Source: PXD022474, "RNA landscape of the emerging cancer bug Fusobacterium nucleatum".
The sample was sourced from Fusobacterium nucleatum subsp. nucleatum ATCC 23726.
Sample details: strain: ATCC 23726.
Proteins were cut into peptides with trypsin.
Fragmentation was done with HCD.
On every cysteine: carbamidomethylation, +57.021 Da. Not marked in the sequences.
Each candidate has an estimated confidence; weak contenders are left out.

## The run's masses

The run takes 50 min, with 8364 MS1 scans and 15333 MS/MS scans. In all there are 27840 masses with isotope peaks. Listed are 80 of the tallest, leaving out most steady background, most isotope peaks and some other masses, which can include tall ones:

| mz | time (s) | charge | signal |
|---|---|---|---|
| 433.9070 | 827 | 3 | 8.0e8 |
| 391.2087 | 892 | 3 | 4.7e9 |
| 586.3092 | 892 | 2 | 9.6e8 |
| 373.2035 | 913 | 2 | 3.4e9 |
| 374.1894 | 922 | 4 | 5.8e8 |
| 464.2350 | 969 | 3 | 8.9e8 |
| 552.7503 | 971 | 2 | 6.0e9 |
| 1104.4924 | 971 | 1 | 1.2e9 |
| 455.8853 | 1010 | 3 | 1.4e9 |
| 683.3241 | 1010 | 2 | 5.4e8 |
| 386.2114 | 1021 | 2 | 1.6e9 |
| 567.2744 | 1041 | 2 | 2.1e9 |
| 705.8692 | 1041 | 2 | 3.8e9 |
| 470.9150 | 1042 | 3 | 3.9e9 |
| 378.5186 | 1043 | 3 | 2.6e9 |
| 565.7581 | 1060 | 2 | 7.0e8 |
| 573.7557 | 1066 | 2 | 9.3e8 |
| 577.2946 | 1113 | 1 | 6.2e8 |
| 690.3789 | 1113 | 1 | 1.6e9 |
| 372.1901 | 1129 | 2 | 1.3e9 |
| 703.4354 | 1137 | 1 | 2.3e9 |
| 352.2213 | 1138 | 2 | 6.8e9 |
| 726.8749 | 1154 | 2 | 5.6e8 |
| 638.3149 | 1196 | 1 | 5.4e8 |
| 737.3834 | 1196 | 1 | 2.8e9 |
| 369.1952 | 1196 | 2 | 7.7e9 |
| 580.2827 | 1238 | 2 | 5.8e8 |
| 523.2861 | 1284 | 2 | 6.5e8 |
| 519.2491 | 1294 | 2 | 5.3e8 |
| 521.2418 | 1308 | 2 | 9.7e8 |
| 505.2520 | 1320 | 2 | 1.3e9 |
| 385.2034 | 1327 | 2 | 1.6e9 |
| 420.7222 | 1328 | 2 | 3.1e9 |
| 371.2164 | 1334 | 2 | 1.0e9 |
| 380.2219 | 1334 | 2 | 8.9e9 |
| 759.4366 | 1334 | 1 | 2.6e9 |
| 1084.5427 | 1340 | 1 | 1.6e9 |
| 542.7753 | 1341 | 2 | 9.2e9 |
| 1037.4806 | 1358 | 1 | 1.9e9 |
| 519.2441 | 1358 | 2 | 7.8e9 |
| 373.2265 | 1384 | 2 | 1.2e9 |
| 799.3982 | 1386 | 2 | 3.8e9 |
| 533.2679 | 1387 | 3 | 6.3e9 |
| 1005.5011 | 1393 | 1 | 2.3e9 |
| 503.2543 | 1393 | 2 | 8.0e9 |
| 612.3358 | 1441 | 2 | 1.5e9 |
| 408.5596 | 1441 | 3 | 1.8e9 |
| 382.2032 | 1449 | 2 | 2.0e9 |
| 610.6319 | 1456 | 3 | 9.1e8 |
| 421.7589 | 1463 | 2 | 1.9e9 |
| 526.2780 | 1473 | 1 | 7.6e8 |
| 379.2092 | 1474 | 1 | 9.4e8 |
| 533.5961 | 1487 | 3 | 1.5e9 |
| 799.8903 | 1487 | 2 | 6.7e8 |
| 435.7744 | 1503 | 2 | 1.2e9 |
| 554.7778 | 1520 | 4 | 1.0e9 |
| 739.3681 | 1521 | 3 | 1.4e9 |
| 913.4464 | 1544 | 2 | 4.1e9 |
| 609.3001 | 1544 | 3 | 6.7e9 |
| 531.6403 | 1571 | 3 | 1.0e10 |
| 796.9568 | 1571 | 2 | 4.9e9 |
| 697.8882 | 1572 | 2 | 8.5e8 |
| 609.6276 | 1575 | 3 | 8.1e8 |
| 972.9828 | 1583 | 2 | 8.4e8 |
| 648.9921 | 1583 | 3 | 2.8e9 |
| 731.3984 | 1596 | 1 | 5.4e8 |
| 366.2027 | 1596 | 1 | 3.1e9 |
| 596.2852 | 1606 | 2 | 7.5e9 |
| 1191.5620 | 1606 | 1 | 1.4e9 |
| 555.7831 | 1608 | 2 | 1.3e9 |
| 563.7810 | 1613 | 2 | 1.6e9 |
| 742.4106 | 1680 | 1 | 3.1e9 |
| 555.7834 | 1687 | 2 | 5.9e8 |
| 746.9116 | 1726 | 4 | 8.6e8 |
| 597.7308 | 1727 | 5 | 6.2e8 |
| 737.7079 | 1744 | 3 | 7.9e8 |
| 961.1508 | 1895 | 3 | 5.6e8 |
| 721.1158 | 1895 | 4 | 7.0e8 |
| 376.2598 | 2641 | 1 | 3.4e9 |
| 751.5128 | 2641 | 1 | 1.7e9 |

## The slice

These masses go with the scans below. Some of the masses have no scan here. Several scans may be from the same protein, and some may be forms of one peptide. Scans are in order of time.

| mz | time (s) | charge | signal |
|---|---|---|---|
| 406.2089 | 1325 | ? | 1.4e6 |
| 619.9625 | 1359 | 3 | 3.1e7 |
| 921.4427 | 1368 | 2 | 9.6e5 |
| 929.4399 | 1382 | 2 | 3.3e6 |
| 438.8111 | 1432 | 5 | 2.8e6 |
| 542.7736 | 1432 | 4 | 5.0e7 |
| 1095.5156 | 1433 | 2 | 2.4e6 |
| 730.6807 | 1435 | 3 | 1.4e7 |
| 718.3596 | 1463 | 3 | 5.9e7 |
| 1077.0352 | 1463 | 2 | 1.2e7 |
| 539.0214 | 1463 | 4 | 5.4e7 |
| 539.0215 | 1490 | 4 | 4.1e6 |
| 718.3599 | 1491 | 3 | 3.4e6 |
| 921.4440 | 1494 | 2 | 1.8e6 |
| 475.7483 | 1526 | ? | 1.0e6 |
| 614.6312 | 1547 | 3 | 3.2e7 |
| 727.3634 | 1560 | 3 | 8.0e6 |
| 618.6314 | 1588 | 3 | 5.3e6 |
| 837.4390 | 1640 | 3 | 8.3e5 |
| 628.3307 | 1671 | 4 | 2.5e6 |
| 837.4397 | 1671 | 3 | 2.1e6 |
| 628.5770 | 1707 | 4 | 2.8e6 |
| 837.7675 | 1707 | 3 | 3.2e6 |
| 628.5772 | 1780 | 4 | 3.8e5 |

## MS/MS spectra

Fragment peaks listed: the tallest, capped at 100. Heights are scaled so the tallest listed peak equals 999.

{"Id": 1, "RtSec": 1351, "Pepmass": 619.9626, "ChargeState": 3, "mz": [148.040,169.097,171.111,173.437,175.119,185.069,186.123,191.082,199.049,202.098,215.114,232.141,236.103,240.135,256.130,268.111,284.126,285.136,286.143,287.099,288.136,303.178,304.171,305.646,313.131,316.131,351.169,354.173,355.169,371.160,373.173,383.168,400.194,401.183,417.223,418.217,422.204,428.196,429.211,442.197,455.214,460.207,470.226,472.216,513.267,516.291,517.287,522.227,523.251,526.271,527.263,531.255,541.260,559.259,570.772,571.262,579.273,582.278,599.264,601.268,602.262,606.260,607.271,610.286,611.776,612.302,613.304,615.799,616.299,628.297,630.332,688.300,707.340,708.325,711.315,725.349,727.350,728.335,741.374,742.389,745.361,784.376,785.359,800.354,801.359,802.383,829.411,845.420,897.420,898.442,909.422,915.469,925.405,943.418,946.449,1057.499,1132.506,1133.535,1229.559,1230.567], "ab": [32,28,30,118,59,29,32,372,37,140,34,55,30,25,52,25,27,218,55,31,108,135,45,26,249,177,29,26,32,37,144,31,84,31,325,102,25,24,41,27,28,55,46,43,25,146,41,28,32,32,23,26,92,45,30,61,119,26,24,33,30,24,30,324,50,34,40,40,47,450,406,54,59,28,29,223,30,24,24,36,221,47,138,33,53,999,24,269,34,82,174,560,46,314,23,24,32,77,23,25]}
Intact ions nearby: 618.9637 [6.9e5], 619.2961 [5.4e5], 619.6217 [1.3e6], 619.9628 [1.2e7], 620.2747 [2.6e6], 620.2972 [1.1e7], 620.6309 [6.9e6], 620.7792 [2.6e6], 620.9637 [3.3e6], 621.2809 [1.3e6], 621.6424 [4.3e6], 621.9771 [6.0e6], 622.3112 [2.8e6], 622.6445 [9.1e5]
Proposed peptide: KEDPASPW[+31.9898]LGDNVNAGR
Match confidence: high
Close rivals: none in contention
Protein: Major outer membrane protein (HMPREF0397_1003, D5RCR8)
Ions assigned:
y8+: 802.383
y9+: 915.469
b6+: 628.297
y6+: 630.332
y4+: 417.223
b6-H2O+: 610.286
b8+: 943.418
b7+: 725.349
y7+: 745.361
int(PW[+31.9898]): 316.131
y5+: 516.291
b3+: 373.173
y8-NH3+: 785.359
y3+: 303.178
int(PW[+31.9898]-CO): 288.136
b5+: 541.260
y4-NH3+: 400.194
y9-NH3+: 898.442
y10+: 1133.535
y1+: 175.119
b7-H2O+: 707.340
int(LGD): 286.143
y2+: 232.141
int(PAS): 256.130
y11++ M+1: 616.299
y8-H2O+: 784.376
b4+: 470.226
b8-H2O+: 925.405
b8++: 472.216
int(PW[+31.9898]L): 429.211
y11++: 615.799
y6-NH3+: 613.304
int(DPAS): 371.160
y2-NH3+: 215.114
int(PW[+31.9898]LGD): 601.268
b5-H2O+: 523.251
int(GDN): 287.099
int(LG): 171.111
y7-H2O+: 727.350
b7-NH3+: 708.325
int(PA): 169.097
int(DPA): 284.126
b7-H2O++: 354.173
b6-H2O++: 305.646
a5+: 513.267
b2-H2O+: 240.135
y7-NH3+: 728.335

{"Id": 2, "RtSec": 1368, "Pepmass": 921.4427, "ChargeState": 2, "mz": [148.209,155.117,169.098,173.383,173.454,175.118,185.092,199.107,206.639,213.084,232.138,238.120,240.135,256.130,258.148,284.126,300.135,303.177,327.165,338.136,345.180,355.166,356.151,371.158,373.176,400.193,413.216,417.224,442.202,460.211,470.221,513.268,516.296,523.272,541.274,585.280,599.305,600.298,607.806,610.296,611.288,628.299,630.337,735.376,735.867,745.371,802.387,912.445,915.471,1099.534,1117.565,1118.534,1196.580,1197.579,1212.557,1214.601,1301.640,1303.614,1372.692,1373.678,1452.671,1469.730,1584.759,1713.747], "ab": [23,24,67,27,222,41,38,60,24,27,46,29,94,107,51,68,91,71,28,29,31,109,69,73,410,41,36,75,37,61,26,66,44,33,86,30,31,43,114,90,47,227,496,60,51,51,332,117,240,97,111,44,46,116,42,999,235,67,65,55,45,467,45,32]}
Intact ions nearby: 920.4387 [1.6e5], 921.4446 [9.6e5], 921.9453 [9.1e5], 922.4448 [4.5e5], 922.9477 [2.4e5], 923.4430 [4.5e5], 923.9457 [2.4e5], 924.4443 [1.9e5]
Compared with scan 1, the neutral mass is about 16.00 Da lighter. Recurring here: scan 1's y2+, y3+, y4+, y5+, y6+, y7+, y8+ and y9+. Shifted by that mass, divided by the ion's charge: that scan's y11++ to 607.806.
Proposed peptide: KEDPASPW[+15.9949]LGDNVNAGR
Match confidence: moderate
Close rivals: none in contention
Protein: Major outer membrane protein (HMPREF0397_1003, D5RCR8), if the peptide is right
Ions assigned:
y11+: 1214.601
y6+: 630.337
y14+: 1469.730
b3+: 373.176
y8+: 802.387
y9+: 915.471
y12+: 1301.640
b6+: 628.299
precursor-H2O++: 912.445
y11-NH3+: 1197.579
y11++: 607.806
y10+: 1117.565
b3-H2O+: 355.166
int(PAS): 256.130
y10-H2O+: 1099.534
b2-H2O+: 240.135
int(PW[+15.9949]): 300.135
b6-H2O+: 610.296
b5+: 541.274
y4+: 417.224
int(DPAS): 371.158
y3+: 303.177
b3-NH3+: 356.151
int(DPA): 284.126
int(PA): 169.098
a5+: 513.268
y13+: 1372.692
y14++: 735.376
b2+: 258.148
y7+: 745.371
y2+: 232.138
y11-H2O+: 1196.580
y15+: 1584.759
y5+: 516.296
b11+: 1212.557
y4-NH3+: 400.193
y1+: 175.118
int(SP): 185.092
a3+: 345.180
int(PAS-H2O): 238.120
b4+: 470.221

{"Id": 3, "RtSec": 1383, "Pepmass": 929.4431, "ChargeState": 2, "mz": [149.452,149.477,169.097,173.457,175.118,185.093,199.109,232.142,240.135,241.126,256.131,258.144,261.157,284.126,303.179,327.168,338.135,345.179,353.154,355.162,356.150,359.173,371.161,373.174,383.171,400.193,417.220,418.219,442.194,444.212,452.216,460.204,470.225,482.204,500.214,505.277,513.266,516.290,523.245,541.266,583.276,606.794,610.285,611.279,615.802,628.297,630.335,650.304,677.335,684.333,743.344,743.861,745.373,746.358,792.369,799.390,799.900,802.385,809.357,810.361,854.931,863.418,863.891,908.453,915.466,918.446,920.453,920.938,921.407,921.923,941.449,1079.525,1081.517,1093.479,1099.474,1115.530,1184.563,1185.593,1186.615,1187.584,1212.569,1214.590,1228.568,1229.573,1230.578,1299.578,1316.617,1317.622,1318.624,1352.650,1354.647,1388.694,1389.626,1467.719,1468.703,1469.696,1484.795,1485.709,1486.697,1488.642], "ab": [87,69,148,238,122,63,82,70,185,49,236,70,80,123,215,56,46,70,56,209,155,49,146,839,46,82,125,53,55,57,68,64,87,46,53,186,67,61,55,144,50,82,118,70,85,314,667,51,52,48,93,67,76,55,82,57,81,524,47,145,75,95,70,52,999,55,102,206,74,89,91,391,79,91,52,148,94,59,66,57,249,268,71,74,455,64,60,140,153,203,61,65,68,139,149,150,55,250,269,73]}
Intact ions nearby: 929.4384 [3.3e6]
The same neutral mass as scan 1, at another charge. Shared peaks include scan 1's y3+, y4+, y5+, y6+, y7+, y8+, y9+ and y11++.
Proposed peptide: KEDPASPW[+31.9898]LGDNVNAGR
Match confidence: high
Close rivals: none in contention
Protein: Major outer membrane protein (HMPREF0397_1003, D5RCR8)
Ions assigned:
y9+: 915.466
b3+: 373.174
y6+: 630.335
y8+: 802.385
y11+: 1230.578
b6+: 628.297
y14+: 1485.709
y11-H2O+: 1212.569
int(PAS): 256.131
y3+: 303.179
b3-H2O+: 355.162
precursor-NH3++: 920.938
b2-H2O+: 240.135
b3-NH3+: 356.150
y12+ M+1: 1318.624
y14-NH3+ M+1: 1469.696
y14-NH3+: 1468.703
int(PA): 169.097
y10-H2O+: 1115.530
b5+: 541.266
y12+: 1317.622
y14-H2O+: 1467.719
y4+: 417.220
int(DPA): 284.126
y1+: 175.118
b6-H2O+: 610.285
precursor-H2O++: 920.453
b4+: 470.225
y11++: 615.802
y4-NH3+: 400.193
y15-NH3++: 792.369
y11-H2O++: 606.794
y7+: 745.373
b11+ M+1: 1229.573
b11+: 1228.568
b2+: 258.144
y2+: 232.142
a3+: 345.179
b4-H2O+: 452.216
a5+: 513.266
int(SP): 185.093
y5+: 516.290
b5-H2O+: 523.245
y12-H2O++: 650.304
int(PASPW[+31.9898]L): 684.333

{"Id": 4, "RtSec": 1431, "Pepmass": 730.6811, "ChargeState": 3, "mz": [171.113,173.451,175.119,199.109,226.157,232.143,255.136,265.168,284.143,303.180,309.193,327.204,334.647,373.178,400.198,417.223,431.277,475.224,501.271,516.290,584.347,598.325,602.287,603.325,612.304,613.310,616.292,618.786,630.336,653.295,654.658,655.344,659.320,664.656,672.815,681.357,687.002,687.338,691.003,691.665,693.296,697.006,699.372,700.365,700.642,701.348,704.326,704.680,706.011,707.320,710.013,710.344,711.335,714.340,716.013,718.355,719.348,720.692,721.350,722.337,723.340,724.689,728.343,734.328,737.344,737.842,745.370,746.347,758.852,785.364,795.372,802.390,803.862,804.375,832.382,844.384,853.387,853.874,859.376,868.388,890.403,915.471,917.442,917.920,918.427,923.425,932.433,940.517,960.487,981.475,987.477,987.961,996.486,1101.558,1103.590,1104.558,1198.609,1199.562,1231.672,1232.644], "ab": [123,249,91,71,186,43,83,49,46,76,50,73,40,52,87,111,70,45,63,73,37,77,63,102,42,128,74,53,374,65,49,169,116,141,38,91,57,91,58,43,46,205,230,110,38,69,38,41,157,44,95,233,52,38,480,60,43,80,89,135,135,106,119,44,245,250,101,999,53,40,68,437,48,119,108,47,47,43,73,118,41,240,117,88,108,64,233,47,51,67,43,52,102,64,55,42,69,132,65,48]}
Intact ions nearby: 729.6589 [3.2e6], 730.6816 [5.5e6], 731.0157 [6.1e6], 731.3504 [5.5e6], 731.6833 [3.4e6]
Proposed peptide: unidentified

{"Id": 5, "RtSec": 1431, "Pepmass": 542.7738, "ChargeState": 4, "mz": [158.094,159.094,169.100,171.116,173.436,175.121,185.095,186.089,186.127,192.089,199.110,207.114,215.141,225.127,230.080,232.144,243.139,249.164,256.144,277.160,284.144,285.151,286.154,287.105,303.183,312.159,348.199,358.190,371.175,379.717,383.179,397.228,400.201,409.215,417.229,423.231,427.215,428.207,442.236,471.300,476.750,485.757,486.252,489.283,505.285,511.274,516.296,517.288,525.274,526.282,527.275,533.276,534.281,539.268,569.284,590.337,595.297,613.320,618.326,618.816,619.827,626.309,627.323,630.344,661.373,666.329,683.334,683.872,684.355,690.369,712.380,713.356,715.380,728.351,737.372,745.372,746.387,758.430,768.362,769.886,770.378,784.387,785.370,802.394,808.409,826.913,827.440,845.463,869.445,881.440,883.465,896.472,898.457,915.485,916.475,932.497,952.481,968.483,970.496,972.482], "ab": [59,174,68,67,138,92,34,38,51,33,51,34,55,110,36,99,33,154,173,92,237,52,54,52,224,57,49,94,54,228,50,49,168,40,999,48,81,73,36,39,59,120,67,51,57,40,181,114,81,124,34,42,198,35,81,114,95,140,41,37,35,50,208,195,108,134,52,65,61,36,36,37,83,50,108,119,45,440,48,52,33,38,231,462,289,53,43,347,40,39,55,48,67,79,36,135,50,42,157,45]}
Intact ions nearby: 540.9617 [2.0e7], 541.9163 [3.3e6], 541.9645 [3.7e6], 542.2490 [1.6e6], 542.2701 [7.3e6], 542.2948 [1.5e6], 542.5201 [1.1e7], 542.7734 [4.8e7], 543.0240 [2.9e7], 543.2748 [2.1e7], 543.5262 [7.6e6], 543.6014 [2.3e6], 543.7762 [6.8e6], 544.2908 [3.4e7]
Relative to scan 3, this peptide measures about 310.19 Da heavier. Shared peaks include scan 3's y2+, y3+, y4+, y5+, y6+, y7+, y8+ and y9+.
Proposed peptide: TP[+15.9949]KKEDPASPWLGDNVNAGR
Match confidence: moderate
Close rivals: none in contention
Protein: Major outer membrane protein (HMPREF0397_1003, D5RCR8), if the peptide is right
Ions assigned:
y4+: 417.229
y8+: 802.394
y8-NH3+: 785.370
y3+: 303.183
b11++: 627.323
b10++: 534.281
y6+: 630.344
y5+: 516.296
immonium W: 159.094
y4-NH3+: 400.201
b9+: 970.496
y6-NH3+: 613.320
b9++: 485.757
y7+: 745.372
y2+: 232.144
b6++: 358.190
y1+: 175.121
b6+: 715.380
b10-H2O++: 525.274
int(PWLGD): 569.284
y9+: 915.485
y9-NH3+: 898.457
b12++: 683.872
b9-H2O++: 476.750
y1-NH3+: 158.094
b8+: 883.465
int(SPW): 371.175
y3-NH3+: 286.154
b15++: 826.913
int(GDN): 287.105
b14++: 769.886
y7-NH3+: 728.351
b9-H2O+: 952.481
int(PWL): 397.228
b4+: 471.300
y8-H2O+: 784.387
b11-NH3++: 618.816
b8++: 442.236
b13++: 712.380
int(PASPW): 539.268

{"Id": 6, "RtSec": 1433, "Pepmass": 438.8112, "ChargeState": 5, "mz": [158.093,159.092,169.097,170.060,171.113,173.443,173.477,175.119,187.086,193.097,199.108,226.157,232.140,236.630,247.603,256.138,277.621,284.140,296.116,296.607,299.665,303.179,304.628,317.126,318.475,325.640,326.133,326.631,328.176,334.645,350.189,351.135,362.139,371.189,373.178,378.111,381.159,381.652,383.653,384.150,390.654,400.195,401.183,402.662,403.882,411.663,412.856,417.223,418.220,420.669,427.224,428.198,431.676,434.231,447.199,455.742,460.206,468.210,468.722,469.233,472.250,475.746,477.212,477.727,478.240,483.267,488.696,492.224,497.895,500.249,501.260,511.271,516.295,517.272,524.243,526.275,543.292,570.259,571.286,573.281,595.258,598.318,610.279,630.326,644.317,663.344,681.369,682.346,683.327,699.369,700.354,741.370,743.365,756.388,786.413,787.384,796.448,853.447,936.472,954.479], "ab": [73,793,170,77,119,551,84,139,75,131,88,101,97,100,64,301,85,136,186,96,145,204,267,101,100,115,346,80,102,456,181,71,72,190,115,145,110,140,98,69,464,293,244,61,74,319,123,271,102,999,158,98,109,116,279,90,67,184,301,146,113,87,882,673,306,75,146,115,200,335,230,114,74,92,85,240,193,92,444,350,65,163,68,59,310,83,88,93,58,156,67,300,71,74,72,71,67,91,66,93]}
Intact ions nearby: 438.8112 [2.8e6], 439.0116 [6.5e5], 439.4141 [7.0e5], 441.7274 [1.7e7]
Against scan 3, this peptide measures about 332.15 Da heavier. Shared peaks include that scan's y1+, y2+, y3+, y4+, y5+ and y6+.
Proposed peptide: TPKKEDPASPWLGDNVNAGR and a calcium ion in place of two protons (+37.947 Da), position not fixed by the fragments
Match confidence: high
Close rivals: none in contention
Protein: Major outer membrane protein (HMPREF0397_1003, D5RCR8)
Ions assigned:
y8++: 420.669
y9++: 477.212
immonium W: 159.092
y8-H2O++: 411.663
y4-NH3+: 400.195
y4+: 417.223
b10++: 526.275
y3+: 303.179
y9-H2O++: 468.210
b6++: 350.189
int(PKKED): 598.318
b6+: 699.369
b9-NH3++: 469.233
y1+: 175.119
a2+: 171.113
b8++: 434.231
y2+: 232.140
b6-NH3+: 682.346
b9+: 954.479
y10++: 570.259
b10-H2O++: 517.272
b6-H2O+: 681.369
b2+: 199.108
y5+: 516.295
y1-NH3+: 158.093
b9-H2O+: 936.472
y6+: 630.326

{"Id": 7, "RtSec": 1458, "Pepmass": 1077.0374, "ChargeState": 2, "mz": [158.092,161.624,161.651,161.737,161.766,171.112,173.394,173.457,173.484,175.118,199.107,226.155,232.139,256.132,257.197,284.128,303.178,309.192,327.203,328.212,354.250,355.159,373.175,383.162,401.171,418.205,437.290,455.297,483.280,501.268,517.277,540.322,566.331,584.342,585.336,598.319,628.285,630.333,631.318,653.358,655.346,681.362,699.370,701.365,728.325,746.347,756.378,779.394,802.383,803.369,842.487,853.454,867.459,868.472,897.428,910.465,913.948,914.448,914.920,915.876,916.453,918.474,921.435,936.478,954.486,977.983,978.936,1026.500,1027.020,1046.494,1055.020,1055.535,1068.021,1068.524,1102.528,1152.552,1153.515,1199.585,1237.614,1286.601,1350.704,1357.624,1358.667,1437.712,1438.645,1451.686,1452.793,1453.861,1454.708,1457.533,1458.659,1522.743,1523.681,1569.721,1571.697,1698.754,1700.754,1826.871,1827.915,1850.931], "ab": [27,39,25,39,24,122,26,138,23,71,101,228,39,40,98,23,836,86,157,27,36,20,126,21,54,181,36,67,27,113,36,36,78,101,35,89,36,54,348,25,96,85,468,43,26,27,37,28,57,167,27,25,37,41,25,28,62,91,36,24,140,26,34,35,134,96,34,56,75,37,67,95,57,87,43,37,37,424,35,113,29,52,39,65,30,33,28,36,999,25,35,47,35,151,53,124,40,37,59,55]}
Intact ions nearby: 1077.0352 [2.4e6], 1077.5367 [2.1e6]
Compared with scan 6, the neutral mass is about 36.96 Da lighter. Shared peaks include that scan's b2+, b6+, b9+, y1+, y2+ and y3+.
Proposed peptide: TPKKEDPASPWLGDNVN[+0.9840]AGR
Match confidence: very high
Close rivals: none in contention
Protein: Major outer membrane protein (HMPREF0397_1003, D5RCR8)
Ions assigned:
y14+: 1454.708
y3+: 303.178
b6+: 699.370
y11+: 1199.585
y6+: 631.318
int(PK): 226.155
y4+: 418.205
y8+: 803.369
b3+: 327.203
y15+: 1569.721
y9+: 916.453
b9+: 954.486
int(KED): 373.175
y16+: 1698.754
a2+: 171.112
y12+: 1286.601
int(KKED): 501.268
b2+: 199.107
b5+: 584.342
int(KK): 257.197
y18++: 977.983
y17++ M+1: 914.448
int(PKKED): 598.319
precursor-NH3++: 1068.524
b3-H2O+: 309.192
b6-H2O+: 681.362
b5-H2O+: 566.331
y1+: 175.118
b4+: 455.297
y17++: 913.948
precursor-H2O++: 1068.021
y19++: 1026.500
y4-NH3+: 401.171
y13+: 1357.624
b14+: 1522.743
y10+: 1102.528
y2+: 232.139
y17+: 1826.871
b8+: 867.459
y5+: 517.277
int(PKK): 354.250
b4-H2O+: 437.290
b9-H2O+: 936.478
b11+: 1237.614
b12+: 1350.704
b7-NH3+: 779.394
y1-NH3+: 158.092
y7+: 746.347
y7-H2O+: 728.325
int(KED-H2O): 355.159

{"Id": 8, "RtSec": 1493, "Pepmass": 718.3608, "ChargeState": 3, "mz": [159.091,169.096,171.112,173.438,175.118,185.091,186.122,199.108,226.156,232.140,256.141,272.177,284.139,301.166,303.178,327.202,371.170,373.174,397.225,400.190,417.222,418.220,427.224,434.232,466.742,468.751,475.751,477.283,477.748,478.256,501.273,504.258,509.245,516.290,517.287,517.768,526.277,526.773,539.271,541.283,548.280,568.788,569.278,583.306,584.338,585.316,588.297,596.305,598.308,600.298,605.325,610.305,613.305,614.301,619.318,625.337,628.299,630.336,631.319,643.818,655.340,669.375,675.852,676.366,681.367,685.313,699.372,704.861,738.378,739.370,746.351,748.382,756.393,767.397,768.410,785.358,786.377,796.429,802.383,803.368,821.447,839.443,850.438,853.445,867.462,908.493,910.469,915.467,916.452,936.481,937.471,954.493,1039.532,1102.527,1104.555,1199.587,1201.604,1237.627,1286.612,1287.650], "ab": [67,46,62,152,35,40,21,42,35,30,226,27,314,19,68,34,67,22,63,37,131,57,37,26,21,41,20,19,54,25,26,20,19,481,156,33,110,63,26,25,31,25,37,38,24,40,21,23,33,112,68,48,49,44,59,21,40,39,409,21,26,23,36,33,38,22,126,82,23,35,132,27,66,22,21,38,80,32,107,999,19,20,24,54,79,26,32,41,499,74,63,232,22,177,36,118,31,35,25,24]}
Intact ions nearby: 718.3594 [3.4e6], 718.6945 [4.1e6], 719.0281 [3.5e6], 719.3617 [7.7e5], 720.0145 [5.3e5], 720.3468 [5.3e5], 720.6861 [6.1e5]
Same neutral mass as scan 7, in a different charge state. A modification may sit on another residue here, which would move the fragments between the two sites. Recurring here: scan 7's y3+, y6+, y7+, y8+, y9+, y10+, y11+ and y12+.
Proposed peptide: TPKKEDPASPWLGDN[+0.9840]VNAGR
Match confidence: very high
Close rivals: none in contention
Protein: Major outer membrane protein (HMPREF0397_1003, D5RCR8)
Ions assigned:
y8+: 803.368
y9+: 916.452
y5+: 516.290
y6+: 631.319
int(PW): 284.139
b9+: 954.493
y10+: 1102.527
y7+: 746.351
y4+: 417.222
b6+: 699.372
y11+: 1199.587
y11++: 600.298
b10++: 526.277
b8+: 867.462
b9-H2O+: 936.481
y3+: 303.178
immonium W: 159.091
int(SPW): 371.170
b9-NH3+: 937.471
int(PWL): 397.225
a2+: 171.112
b11++: 619.318
b9++: 477.748
b11-H2O++: 610.305
int(PA): 169.096
y6-NH3+: 614.301
b2+: 199.108
b9-H2O++: 468.751
int(SP): 185.091
y15++: 785.358
b6-H2O+: 681.367
int(PWLGD): 569.278
y4-NH3+: 400.190
b12++: 675.852
y1+: 175.118
b11+: 1237.627
int(PK): 226.156
b3+: 327.202
b10-NH3++: 517.768
b7+: 796.429
y2+: 232.140
b8++: 434.232
y12+: 1286.612
b8-NH3+: 850.438
b5+: 584.338
int(KED): 373.174
y12++: 643.818

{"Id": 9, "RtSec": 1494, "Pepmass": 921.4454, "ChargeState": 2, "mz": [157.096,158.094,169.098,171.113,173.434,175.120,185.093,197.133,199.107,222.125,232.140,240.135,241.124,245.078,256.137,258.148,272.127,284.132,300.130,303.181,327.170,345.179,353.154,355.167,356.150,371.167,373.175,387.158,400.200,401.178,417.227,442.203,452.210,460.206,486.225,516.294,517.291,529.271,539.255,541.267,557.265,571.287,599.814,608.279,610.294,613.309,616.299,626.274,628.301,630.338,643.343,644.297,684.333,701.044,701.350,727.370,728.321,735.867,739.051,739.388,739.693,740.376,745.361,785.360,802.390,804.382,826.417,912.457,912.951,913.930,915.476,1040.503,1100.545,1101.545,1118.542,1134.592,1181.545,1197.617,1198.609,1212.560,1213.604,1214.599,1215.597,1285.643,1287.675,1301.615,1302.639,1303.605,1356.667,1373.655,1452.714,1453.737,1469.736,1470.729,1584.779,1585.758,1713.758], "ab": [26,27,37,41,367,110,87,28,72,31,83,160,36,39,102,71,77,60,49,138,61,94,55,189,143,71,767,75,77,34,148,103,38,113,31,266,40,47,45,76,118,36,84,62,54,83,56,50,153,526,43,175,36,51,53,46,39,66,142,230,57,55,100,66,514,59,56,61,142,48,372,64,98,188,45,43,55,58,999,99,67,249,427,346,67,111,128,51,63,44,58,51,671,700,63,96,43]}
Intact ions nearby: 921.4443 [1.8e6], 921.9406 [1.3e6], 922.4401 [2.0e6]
Compared with scan 1, this peptide measures about 15.99 Da lighter. Recurring here: that scan's y2+, y3+, y4+, y5+, y6+, y7+, y8+ and y9+.
Proposed peptide: KEDP[+15.9949]ASPWLGDNVNAGR
Match confidence: moderate
Close rivals: none in contention
Protein: Major outer membrane protein (HMPREF0397_1003, D5RCR8), if the peptide is right
Ions assigned:
y11+: 1198.609
b3+: 373.175
y14+ M+1: 1470.729
y14+: 1469.736
y6+: 630.338
y8+: 802.390
y9+: 915.476
y12+: 1285.643
y5+: 516.294
b3-H2O+: 355.167
y10+: 1101.545
b6+: 644.297
b2-H2O+: 240.135
y4+: 417.227
b3-NH3+: 356.150
precursor-NH3++: 912.951
y3+: 303.181
b5+: 557.265
y1+: 175.120
y7+: 745.361
b11+: 1212.560
a3+: 345.179
int(P[+15.9949]A): 185.093
y11++: 599.814
y6-NH3+: 613.309
y2+: 232.140
y4-NH3+: 400.200
int(P[+15.9949]AS): 272.127
int(DP[+15.9949]AS): 387.158
b2+: 258.148
y8-NH3+: 785.360
b9+: 1040.503
y15+: 1584.779
y13+: 1356.667
precursor-H2O++: 912.457
y14-NH3+: 1452.714
a6+: 616.299
b6-H2O+: 626.274
a5+: 529.271
y7-H2O+: 727.370
b5-H2O+: 539.255
y16+: 1713.758
int(ED): 245.078
y7-NH3+: 728.321
b2-NH3+: 241.124
b4+: 486.225
y1-NH3+: 158.094

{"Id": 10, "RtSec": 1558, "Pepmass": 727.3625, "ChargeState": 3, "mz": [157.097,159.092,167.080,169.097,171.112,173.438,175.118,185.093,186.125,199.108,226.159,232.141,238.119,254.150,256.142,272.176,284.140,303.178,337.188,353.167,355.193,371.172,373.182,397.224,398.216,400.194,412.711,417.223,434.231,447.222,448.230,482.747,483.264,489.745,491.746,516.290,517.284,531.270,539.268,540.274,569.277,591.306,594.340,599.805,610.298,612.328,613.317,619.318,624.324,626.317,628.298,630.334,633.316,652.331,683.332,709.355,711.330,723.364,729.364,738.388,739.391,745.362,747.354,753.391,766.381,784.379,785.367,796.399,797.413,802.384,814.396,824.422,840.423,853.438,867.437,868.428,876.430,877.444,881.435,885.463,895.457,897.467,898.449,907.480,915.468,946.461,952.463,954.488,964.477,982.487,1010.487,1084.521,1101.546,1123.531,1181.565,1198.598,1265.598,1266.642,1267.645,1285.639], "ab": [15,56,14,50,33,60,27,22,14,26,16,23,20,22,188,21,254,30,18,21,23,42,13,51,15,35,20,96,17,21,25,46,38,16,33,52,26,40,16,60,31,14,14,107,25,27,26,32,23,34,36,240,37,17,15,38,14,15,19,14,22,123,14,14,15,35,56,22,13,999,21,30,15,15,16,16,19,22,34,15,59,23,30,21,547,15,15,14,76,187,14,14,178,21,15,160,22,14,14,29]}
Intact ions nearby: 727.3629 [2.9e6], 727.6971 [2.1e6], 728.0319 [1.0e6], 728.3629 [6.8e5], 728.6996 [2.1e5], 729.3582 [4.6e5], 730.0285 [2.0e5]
Relative to scan 6, the neutral mass is about 9.95 Da lighter. The peaks in common include scan 6's b2+, y1+, y2+, y3+, y4+, y5+ and y6+.
Proposed peptide: TPK[+27.9949]KEDPASPWLGDNVNAGR
Match confidence: moderate
Close rivals: TPKK[+27.9949]EDPASPWLGDNVNAGR, very low
Protein: Major outer membrane protein (HMPREF0397_1003, D5RCR8)
Ions assigned (top candidate):
y8+: 802.384
y9+: 915.468
int(PW): 284.140
y6+: 630.334
b9+: 982.487
y10+: 1101.546
y11+: 1198.598
y7+: 745.362
y11++: 599.805
y4+: 417.223
b9-H2O+: 964.477
b10++: 540.274
b8+: 895.457
immonium W: 159.092
y8-NH3+: 785.367
y5+: 516.290
int(PWL): 397.224
b3-H2O++: 169.097
b9-H2O++: 482.747
int(SPW): 371.172
b10-H2O++: 531.270
b6-H2O+: 709.355
b11++: 633.316
y4-NH3+: 400.194
y8-H2O+: 784.379
int(PK[+27.9949]KED): 626.317
a2+: 171.112
b9++: 491.746
int(PWLGD): 569.277
y3+: 303.178
b7+: 824.422
y9-NH3+: 898.449
y12+: 1285.639
y1+: 175.118
b5+: 612.328
y6-NH3+: 613.317
b2+: 199.108
b8++: 448.230
y2+: 232.141
y9-H2O+: 897.467
b3+: 355.193
int(PK[+27.9949]): 254.150
int(SP): 185.093
b8-H2O+: 877.444
b7++: 412.711
b3-H2O+: 337.188
int(PK[+27.9949]KEDP): 723.364
int(SP-CO): 157.097
y11-NH3+: 1181.565
a9+: 954.488
y10-NH3+: 1084.521
int(SP-H2O): 167.080
y7++: 373.182

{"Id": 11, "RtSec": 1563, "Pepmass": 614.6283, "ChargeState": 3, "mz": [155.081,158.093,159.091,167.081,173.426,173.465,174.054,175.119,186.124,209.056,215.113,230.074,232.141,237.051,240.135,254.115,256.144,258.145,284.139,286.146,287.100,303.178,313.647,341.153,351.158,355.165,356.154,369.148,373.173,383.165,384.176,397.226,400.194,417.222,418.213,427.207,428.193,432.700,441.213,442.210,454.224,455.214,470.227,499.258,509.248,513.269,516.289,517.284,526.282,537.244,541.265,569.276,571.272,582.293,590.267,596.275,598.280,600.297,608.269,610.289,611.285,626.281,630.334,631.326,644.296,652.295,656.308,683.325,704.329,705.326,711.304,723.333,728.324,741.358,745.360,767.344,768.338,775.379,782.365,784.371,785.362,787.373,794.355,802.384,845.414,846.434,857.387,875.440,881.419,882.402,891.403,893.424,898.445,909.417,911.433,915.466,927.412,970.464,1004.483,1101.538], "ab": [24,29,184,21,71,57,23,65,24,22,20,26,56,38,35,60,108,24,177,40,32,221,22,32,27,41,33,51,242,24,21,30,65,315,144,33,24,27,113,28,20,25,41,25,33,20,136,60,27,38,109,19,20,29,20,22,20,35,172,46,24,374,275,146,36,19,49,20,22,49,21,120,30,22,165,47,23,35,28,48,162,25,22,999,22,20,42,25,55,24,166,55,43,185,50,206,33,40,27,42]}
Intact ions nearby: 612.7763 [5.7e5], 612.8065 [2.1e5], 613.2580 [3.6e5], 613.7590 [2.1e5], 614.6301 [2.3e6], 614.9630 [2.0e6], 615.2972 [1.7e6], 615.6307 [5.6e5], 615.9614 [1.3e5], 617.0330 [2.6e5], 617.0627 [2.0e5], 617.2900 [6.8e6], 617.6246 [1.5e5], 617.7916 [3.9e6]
Proposed peptide: unknown

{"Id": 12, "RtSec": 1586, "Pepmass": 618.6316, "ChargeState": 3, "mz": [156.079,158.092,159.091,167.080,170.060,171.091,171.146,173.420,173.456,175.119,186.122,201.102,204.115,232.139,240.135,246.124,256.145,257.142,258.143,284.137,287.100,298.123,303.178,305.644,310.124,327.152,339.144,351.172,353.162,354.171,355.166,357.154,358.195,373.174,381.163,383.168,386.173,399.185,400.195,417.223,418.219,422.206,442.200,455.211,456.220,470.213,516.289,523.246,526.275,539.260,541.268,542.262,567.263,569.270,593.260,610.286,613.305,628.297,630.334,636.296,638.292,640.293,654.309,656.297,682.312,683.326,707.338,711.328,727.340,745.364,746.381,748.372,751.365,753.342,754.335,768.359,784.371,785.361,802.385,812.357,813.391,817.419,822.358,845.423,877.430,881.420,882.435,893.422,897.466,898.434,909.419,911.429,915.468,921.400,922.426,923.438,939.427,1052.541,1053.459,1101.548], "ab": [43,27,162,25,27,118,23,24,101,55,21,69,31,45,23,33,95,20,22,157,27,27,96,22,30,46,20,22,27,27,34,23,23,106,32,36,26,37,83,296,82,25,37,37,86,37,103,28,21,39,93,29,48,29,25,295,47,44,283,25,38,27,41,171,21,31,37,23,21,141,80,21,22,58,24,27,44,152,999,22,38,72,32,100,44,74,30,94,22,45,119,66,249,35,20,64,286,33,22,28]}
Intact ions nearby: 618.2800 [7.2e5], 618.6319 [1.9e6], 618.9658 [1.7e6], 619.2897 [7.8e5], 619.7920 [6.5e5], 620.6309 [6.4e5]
Compared with scan 1, this peptide measures about 3.99 Da lighter. Recurring here: that scan's y2+, y3+, y4+, y5+, y6+, y7+, y8+ and y9+. Shifted by that mass, divided by the ion's charge: that scan's b8+ to 939.427, b8++ to 470.213.
Proposed peptide: KEDPAS[+27.9949]PWLGDNVNAGR
Match confidence: moderate
Close rivals: none in contention
Protein: Major outer membrane protein (HMPREF0397_1003, D5RCR8), if the peptide is right
Ions assigned:
y8+: 802.385
y4+: 417.223
b8+: 939.427
y6+: 630.334
y9+: 915.468
b6+: 656.297
immonium W: 159.091
y8-NH3+: 785.361
y7+: 745.364
b3+: 373.174
y5+: 516.289
y3+: 303.178
b5+: 541.268
y4-NH3+: 400.195
a8+: 911.429
b7+: 753.342
y1+: 175.119
y6-NH3+: 613.305
y2+: 232.139
y9-NH3+: 898.434
y8-H2O+: 784.371
a6+: 628.297
b8++: 470.213
b8-H2O+: 921.400
b3-H2O+: 355.166
int(PWLGD): 569.270
b5-H2O+: 523.246
y10+: 1101.548
y1-NH3+: 158.092
int(GDN): 287.100
b2-H2O+: 240.135
b2+: 258.143
y9-H2O+: 897.466
y7-H2O+: 727.340

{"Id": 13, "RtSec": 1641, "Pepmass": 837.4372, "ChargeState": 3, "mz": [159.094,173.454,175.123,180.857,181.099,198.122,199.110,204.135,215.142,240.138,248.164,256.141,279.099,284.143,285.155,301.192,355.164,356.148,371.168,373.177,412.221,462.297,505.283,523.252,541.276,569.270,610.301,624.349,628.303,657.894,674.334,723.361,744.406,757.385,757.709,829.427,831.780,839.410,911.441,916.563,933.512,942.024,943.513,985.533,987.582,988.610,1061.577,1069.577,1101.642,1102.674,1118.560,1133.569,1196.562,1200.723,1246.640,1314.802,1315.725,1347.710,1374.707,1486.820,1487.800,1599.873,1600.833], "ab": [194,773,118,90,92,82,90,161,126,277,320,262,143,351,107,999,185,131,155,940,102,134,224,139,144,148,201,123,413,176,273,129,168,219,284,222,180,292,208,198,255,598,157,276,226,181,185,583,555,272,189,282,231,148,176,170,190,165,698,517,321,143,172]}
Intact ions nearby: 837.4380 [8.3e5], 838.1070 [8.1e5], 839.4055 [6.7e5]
Relative to scan 3, the neutral mass is about 652.42 Da heavier. Recurring here: scan 3's b3+ and b6+. Shifted by that mass, divided by the ion's charge: that scan's y11++ to 942.024 (y17++ here).
Proposed peptide: KEDPASPWLGDNVNAGRLQTLTK
Match confidence: very high
Close rivals: none in contention
Protein: Major outer membrane protein (HMPREF0397_1003, D5RCR8)
Ions assigned:
b3+: 373.177
y17++: 942.024
y20++: 1069.577
y10+: 1101.642
y14+: 1486.820
b6+: 628.303
int(PW): 284.143
y2+: 248.164
b2-H2O+: 240.138
y18++: 985.533
y17-NH3++: 933.512
b11+: 1196.562
y9+: 987.582
b8+: 911.441
b6-H2O+: 610.301
y8+: 916.563
immonium W: 159.094
y21-NH3++: 1118.560
b3-H2O+: 355.164
precursor-NH3+++: 831.780
y12++: 657.894
y11+: 1200.723
b10++: 541.276
y15+: 1599.873
b5-H2O+: 523.252
y4+: 462.297
b3-NH3+: 356.148
int(TL): 215.142

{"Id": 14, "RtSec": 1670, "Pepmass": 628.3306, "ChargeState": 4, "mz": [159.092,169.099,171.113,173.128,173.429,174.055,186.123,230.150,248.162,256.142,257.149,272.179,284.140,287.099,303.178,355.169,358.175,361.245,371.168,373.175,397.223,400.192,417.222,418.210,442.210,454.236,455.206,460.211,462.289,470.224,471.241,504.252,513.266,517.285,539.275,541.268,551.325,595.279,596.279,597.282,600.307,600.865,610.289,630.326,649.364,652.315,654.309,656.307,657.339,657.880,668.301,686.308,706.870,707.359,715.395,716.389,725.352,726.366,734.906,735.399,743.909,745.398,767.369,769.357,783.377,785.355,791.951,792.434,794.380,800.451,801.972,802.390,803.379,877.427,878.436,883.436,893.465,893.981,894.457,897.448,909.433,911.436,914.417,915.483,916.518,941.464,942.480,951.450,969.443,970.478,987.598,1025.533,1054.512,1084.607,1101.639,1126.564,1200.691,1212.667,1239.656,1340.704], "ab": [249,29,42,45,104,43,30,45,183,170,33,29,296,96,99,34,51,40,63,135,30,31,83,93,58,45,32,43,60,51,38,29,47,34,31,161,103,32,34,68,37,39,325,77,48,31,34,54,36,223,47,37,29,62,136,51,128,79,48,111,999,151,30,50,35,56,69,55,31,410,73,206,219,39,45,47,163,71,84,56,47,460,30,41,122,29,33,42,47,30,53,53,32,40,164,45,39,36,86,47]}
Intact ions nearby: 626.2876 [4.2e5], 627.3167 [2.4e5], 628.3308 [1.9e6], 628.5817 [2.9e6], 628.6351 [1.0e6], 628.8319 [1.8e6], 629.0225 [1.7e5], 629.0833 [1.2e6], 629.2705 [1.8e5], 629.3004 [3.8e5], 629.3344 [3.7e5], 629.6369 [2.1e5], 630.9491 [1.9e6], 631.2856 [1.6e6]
The same neutral mass as scan 13, at another charge and at about the same time. Recurring here: that scan's b3+, b8+, y2+, y4+, y9+, y10+ and y12++.
Proposed peptide: KEDPASPWLGDNVNAGRLQTLTK
Match confidence: very high
Close rivals: none in contention
Protein: Major outer membrane protein (HMPREF0397_1003, D5RCR8)
Ions assigned:
y14++: 743.909
b8+: 911.436
y15++: 800.451
b6-H2O+: 610.289
int(PW): 284.140
immonium W: 159.092
y12++: 657.880
y2+: 248.162
y10+: 1101.639
b5+: 541.268
y13++: 715.395
b3+: 373.175
b7+: 725.352
y14-NH3++: 735.399
y10++: 551.325
int(GDN): 287.099
y4+: 462.289
int(ASPW): 442.210
y9+: 987.598
b4+: 470.224
y12-NH3++: 649.364
y14-H2O++: 734.906
a5+: 513.266
a8+: 883.436
a2+: 230.150
int(LG): 171.113
y10-NH3+: 1084.607
y3+: 361.245
y11++: 600.865
y11+: 1200.691
int(PWL): 397.223
b9-NH3++: 504.252
y13-NH3++: 706.870
int(PA): 169.099

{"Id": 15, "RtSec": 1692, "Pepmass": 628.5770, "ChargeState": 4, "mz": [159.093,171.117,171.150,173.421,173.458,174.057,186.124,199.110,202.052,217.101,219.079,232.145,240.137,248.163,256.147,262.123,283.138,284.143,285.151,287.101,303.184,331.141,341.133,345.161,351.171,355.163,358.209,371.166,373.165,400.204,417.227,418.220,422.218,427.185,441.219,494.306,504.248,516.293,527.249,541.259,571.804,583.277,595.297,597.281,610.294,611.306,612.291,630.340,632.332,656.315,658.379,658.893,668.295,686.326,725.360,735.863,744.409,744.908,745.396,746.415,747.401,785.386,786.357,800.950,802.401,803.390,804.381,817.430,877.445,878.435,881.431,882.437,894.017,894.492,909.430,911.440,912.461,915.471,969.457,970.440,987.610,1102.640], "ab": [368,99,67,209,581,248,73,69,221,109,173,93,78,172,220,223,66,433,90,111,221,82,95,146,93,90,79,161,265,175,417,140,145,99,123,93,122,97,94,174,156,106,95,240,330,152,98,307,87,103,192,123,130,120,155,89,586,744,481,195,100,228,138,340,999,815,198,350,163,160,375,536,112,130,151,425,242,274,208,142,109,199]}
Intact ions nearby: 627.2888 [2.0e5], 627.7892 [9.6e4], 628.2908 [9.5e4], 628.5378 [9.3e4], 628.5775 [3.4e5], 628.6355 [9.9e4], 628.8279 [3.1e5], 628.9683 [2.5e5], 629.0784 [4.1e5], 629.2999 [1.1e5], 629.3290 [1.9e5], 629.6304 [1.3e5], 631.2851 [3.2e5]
Compared with scan 14, this peptide measures about 0.99 Da heavier. The peaks in common include scan 14's b5+, b7+, b8+, y2+ and y9+. Shifted by that mass, divided by the ion's charge: scan 14's y10+ to 1102.640, y12++ to 658.379, y14++ to 744.409, y15++ to 800.950.
Proposed peptide: KEDPASPWLGDNVN[+0.9840]AGRLQTLTK
Match confidence: high
Close rivals: KEDPASPWLGDN[+0.9840]VNAGRLQTLTK, very low
Protein: Major outer membrane protein (HMPREF0397_1003, D5RCR8)
Ions assigned (top candidate):
y14++ M+1: 744.908
y14++: 744.409
b8+: 911.440
immonium W: 159.093
y15++: 800.950
b6-H2O+: 610.294
y10+: 1102.640
y12++: 658.379
b5+: 541.259
y2+: 248.163
b7+: 725.360
b9-NH3++: 504.248
int(GDN): 287.101
y9+: 987.610
y9++: 494.306
b3-H2O+: 355.163
b2-H2O+: 240.137

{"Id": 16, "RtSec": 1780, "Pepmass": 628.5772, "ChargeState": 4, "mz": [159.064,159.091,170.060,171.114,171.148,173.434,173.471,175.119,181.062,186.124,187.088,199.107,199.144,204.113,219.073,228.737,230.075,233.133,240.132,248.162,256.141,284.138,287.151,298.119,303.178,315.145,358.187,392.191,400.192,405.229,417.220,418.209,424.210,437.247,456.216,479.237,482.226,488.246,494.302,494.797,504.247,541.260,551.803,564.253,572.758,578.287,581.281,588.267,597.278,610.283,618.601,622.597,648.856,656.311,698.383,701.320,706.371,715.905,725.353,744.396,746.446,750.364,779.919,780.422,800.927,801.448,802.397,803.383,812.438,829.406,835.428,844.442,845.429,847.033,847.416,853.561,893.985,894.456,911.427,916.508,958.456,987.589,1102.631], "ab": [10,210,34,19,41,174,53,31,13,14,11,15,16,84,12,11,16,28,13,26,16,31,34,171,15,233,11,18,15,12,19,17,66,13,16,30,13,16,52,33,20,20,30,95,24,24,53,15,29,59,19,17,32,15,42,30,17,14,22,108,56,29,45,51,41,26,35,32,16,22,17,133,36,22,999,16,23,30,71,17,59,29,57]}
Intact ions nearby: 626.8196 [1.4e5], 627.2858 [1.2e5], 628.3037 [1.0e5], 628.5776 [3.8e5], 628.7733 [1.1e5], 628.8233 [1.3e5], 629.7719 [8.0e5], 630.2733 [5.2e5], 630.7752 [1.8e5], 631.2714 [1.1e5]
Same precursor as scan 15. The peaks in common include scan 15's b5+, b7+, b8+, y2+, y9+, y9++, y10+ and y14++.
Proposed peptide: KEDPASPWLGDNVN[+0.9840]AGRLQTLTK
Match confidence: moderate
Close rivals: KEDPASPWLGDN[+0.9840]VNAGRLQTLTK, very low
Protein: Major outer membrane protein (HMPREF0397_1003, D5RCR8)
Ions assigned (top candidate):
immonium W: 159.091
y14++: 744.396
b8+: 911.427
b6-H2O+: 610.283
y10+: 1102.631
y9++: 494.302
y15++: 800.927
y9+: 987.589
y2+: 248.162
y16++: 893.985
b7+: 725.353
b5+: 541.260
b9-NH3++: 504.247
b8++: 456.216
b2-H2O+: 240.132
b3++: 187.088

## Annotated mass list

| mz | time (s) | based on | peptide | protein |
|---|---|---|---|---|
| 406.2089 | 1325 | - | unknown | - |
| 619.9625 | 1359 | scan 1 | KEDPASPW[+31.9898]LGDNVNAGR | Major outer membrane protein (D5RCR8) |
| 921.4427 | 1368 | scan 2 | KEDPASPW[+15.9949]LGDNVNAGR (uncertain) | Major outer membrane protein (D5RCR8), if the peptide is right |
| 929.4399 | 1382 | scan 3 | KEDPASPW[+31.9898]LGDNVNAGR | Major outer membrane protein (D5RCR8) |
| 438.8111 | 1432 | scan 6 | TPKKEDPASPWLGDNVNAGR and a calcium ion in place of two protons (+37.947 Da), position not fixed by the fragments | Major outer membrane protein (D5RCR8) |
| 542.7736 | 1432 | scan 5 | TP[+15.9949]KKEDPASPWLGDNVNAGR (uncertain) | Major outer membrane protein (D5RCR8), if the peptide is right |
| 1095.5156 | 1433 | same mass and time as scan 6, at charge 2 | TPKKEDPASPWLGDNVNAGR + a calcium ion in place of two protons (+37.947 Da) (site open) | Major outer membrane protein (D5RCR8) |
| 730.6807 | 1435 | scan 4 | unknown | - |
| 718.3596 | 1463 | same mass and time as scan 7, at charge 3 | TPKKEDPASPWLGDNVN[+0.9840]AGR | Major outer membrane protein (D5RCR8) |
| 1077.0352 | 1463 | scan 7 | TPKKEDPASPWLGDNVN[+0.9840]AGR | Major outer membrane protein (D5RCR8) |
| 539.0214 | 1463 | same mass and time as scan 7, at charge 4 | TPKKEDPASPWLGDNVN[+0.9840]AGR | Major outer membrane protein (D5RCR8) |
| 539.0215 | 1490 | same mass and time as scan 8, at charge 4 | TPKKEDPASPWLGDN[+0.9840]VNAGR | Major outer membrane protein (D5RCR8) |
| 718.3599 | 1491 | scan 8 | TPKKEDPASPWLGDN[+0.9840]VNAGR | Major outer membrane protein (D5RCR8) |
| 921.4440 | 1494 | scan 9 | KEDP[+15.9949]ASPWLGDNVNAGR (uncertain) | Major outer membrane protein (D5RCR8), if the peptide is right |
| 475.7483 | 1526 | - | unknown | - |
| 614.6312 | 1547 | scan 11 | unknown | - |
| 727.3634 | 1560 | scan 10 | TPK[+27.9949]KEDPASPWLGDNVNAGR (site uncertain) | Major outer membrane protein (D5RCR8) |
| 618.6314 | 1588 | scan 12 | KEDPAS[+27.9949]PWLGDNVNAGR (uncertain) | Major outer membrane protein (D5RCR8), if the peptide is right |
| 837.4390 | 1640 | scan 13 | KEDPASPWLGDNVNAGRLQTLTK | Major outer membrane protein (D5RCR8) |
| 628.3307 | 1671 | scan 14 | KEDPASPWLGDNVNAGRLQTLTK | Major outer membrane protein (D5RCR8) |
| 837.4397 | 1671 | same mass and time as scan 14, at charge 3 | KEDPASPWLGDNVNAGRLQTLTK | Major outer membrane protein (D5RCR8) |
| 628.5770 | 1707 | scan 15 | KEDPASPWLGDNVN[+0.9840]AGRLQTLTK (site uncertain) | Major outer membrane protein (D5RCR8) |
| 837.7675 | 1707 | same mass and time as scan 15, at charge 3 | KEDPASPWLGDNVN[+0.9840]AGRLQTLTK (site uncertain) | Major outer membrane protein (D5RCR8) |
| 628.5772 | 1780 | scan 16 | KEDPASPWLGDNVN[+0.9840]AGRLQTLTK (site uncertain) | Major outer membrane protein (D5RCR8) |

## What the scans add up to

- Scans 1, 3, 6, 7, 8, 10, 13, 14, 15 and 16: 3 peptides of Major outer membrane protein (HMPREF0397_1003, D5RCR8). These scans cover residues 74-99 of its 368 residues. Scans 2, 5, 9 and 12 may belong here too.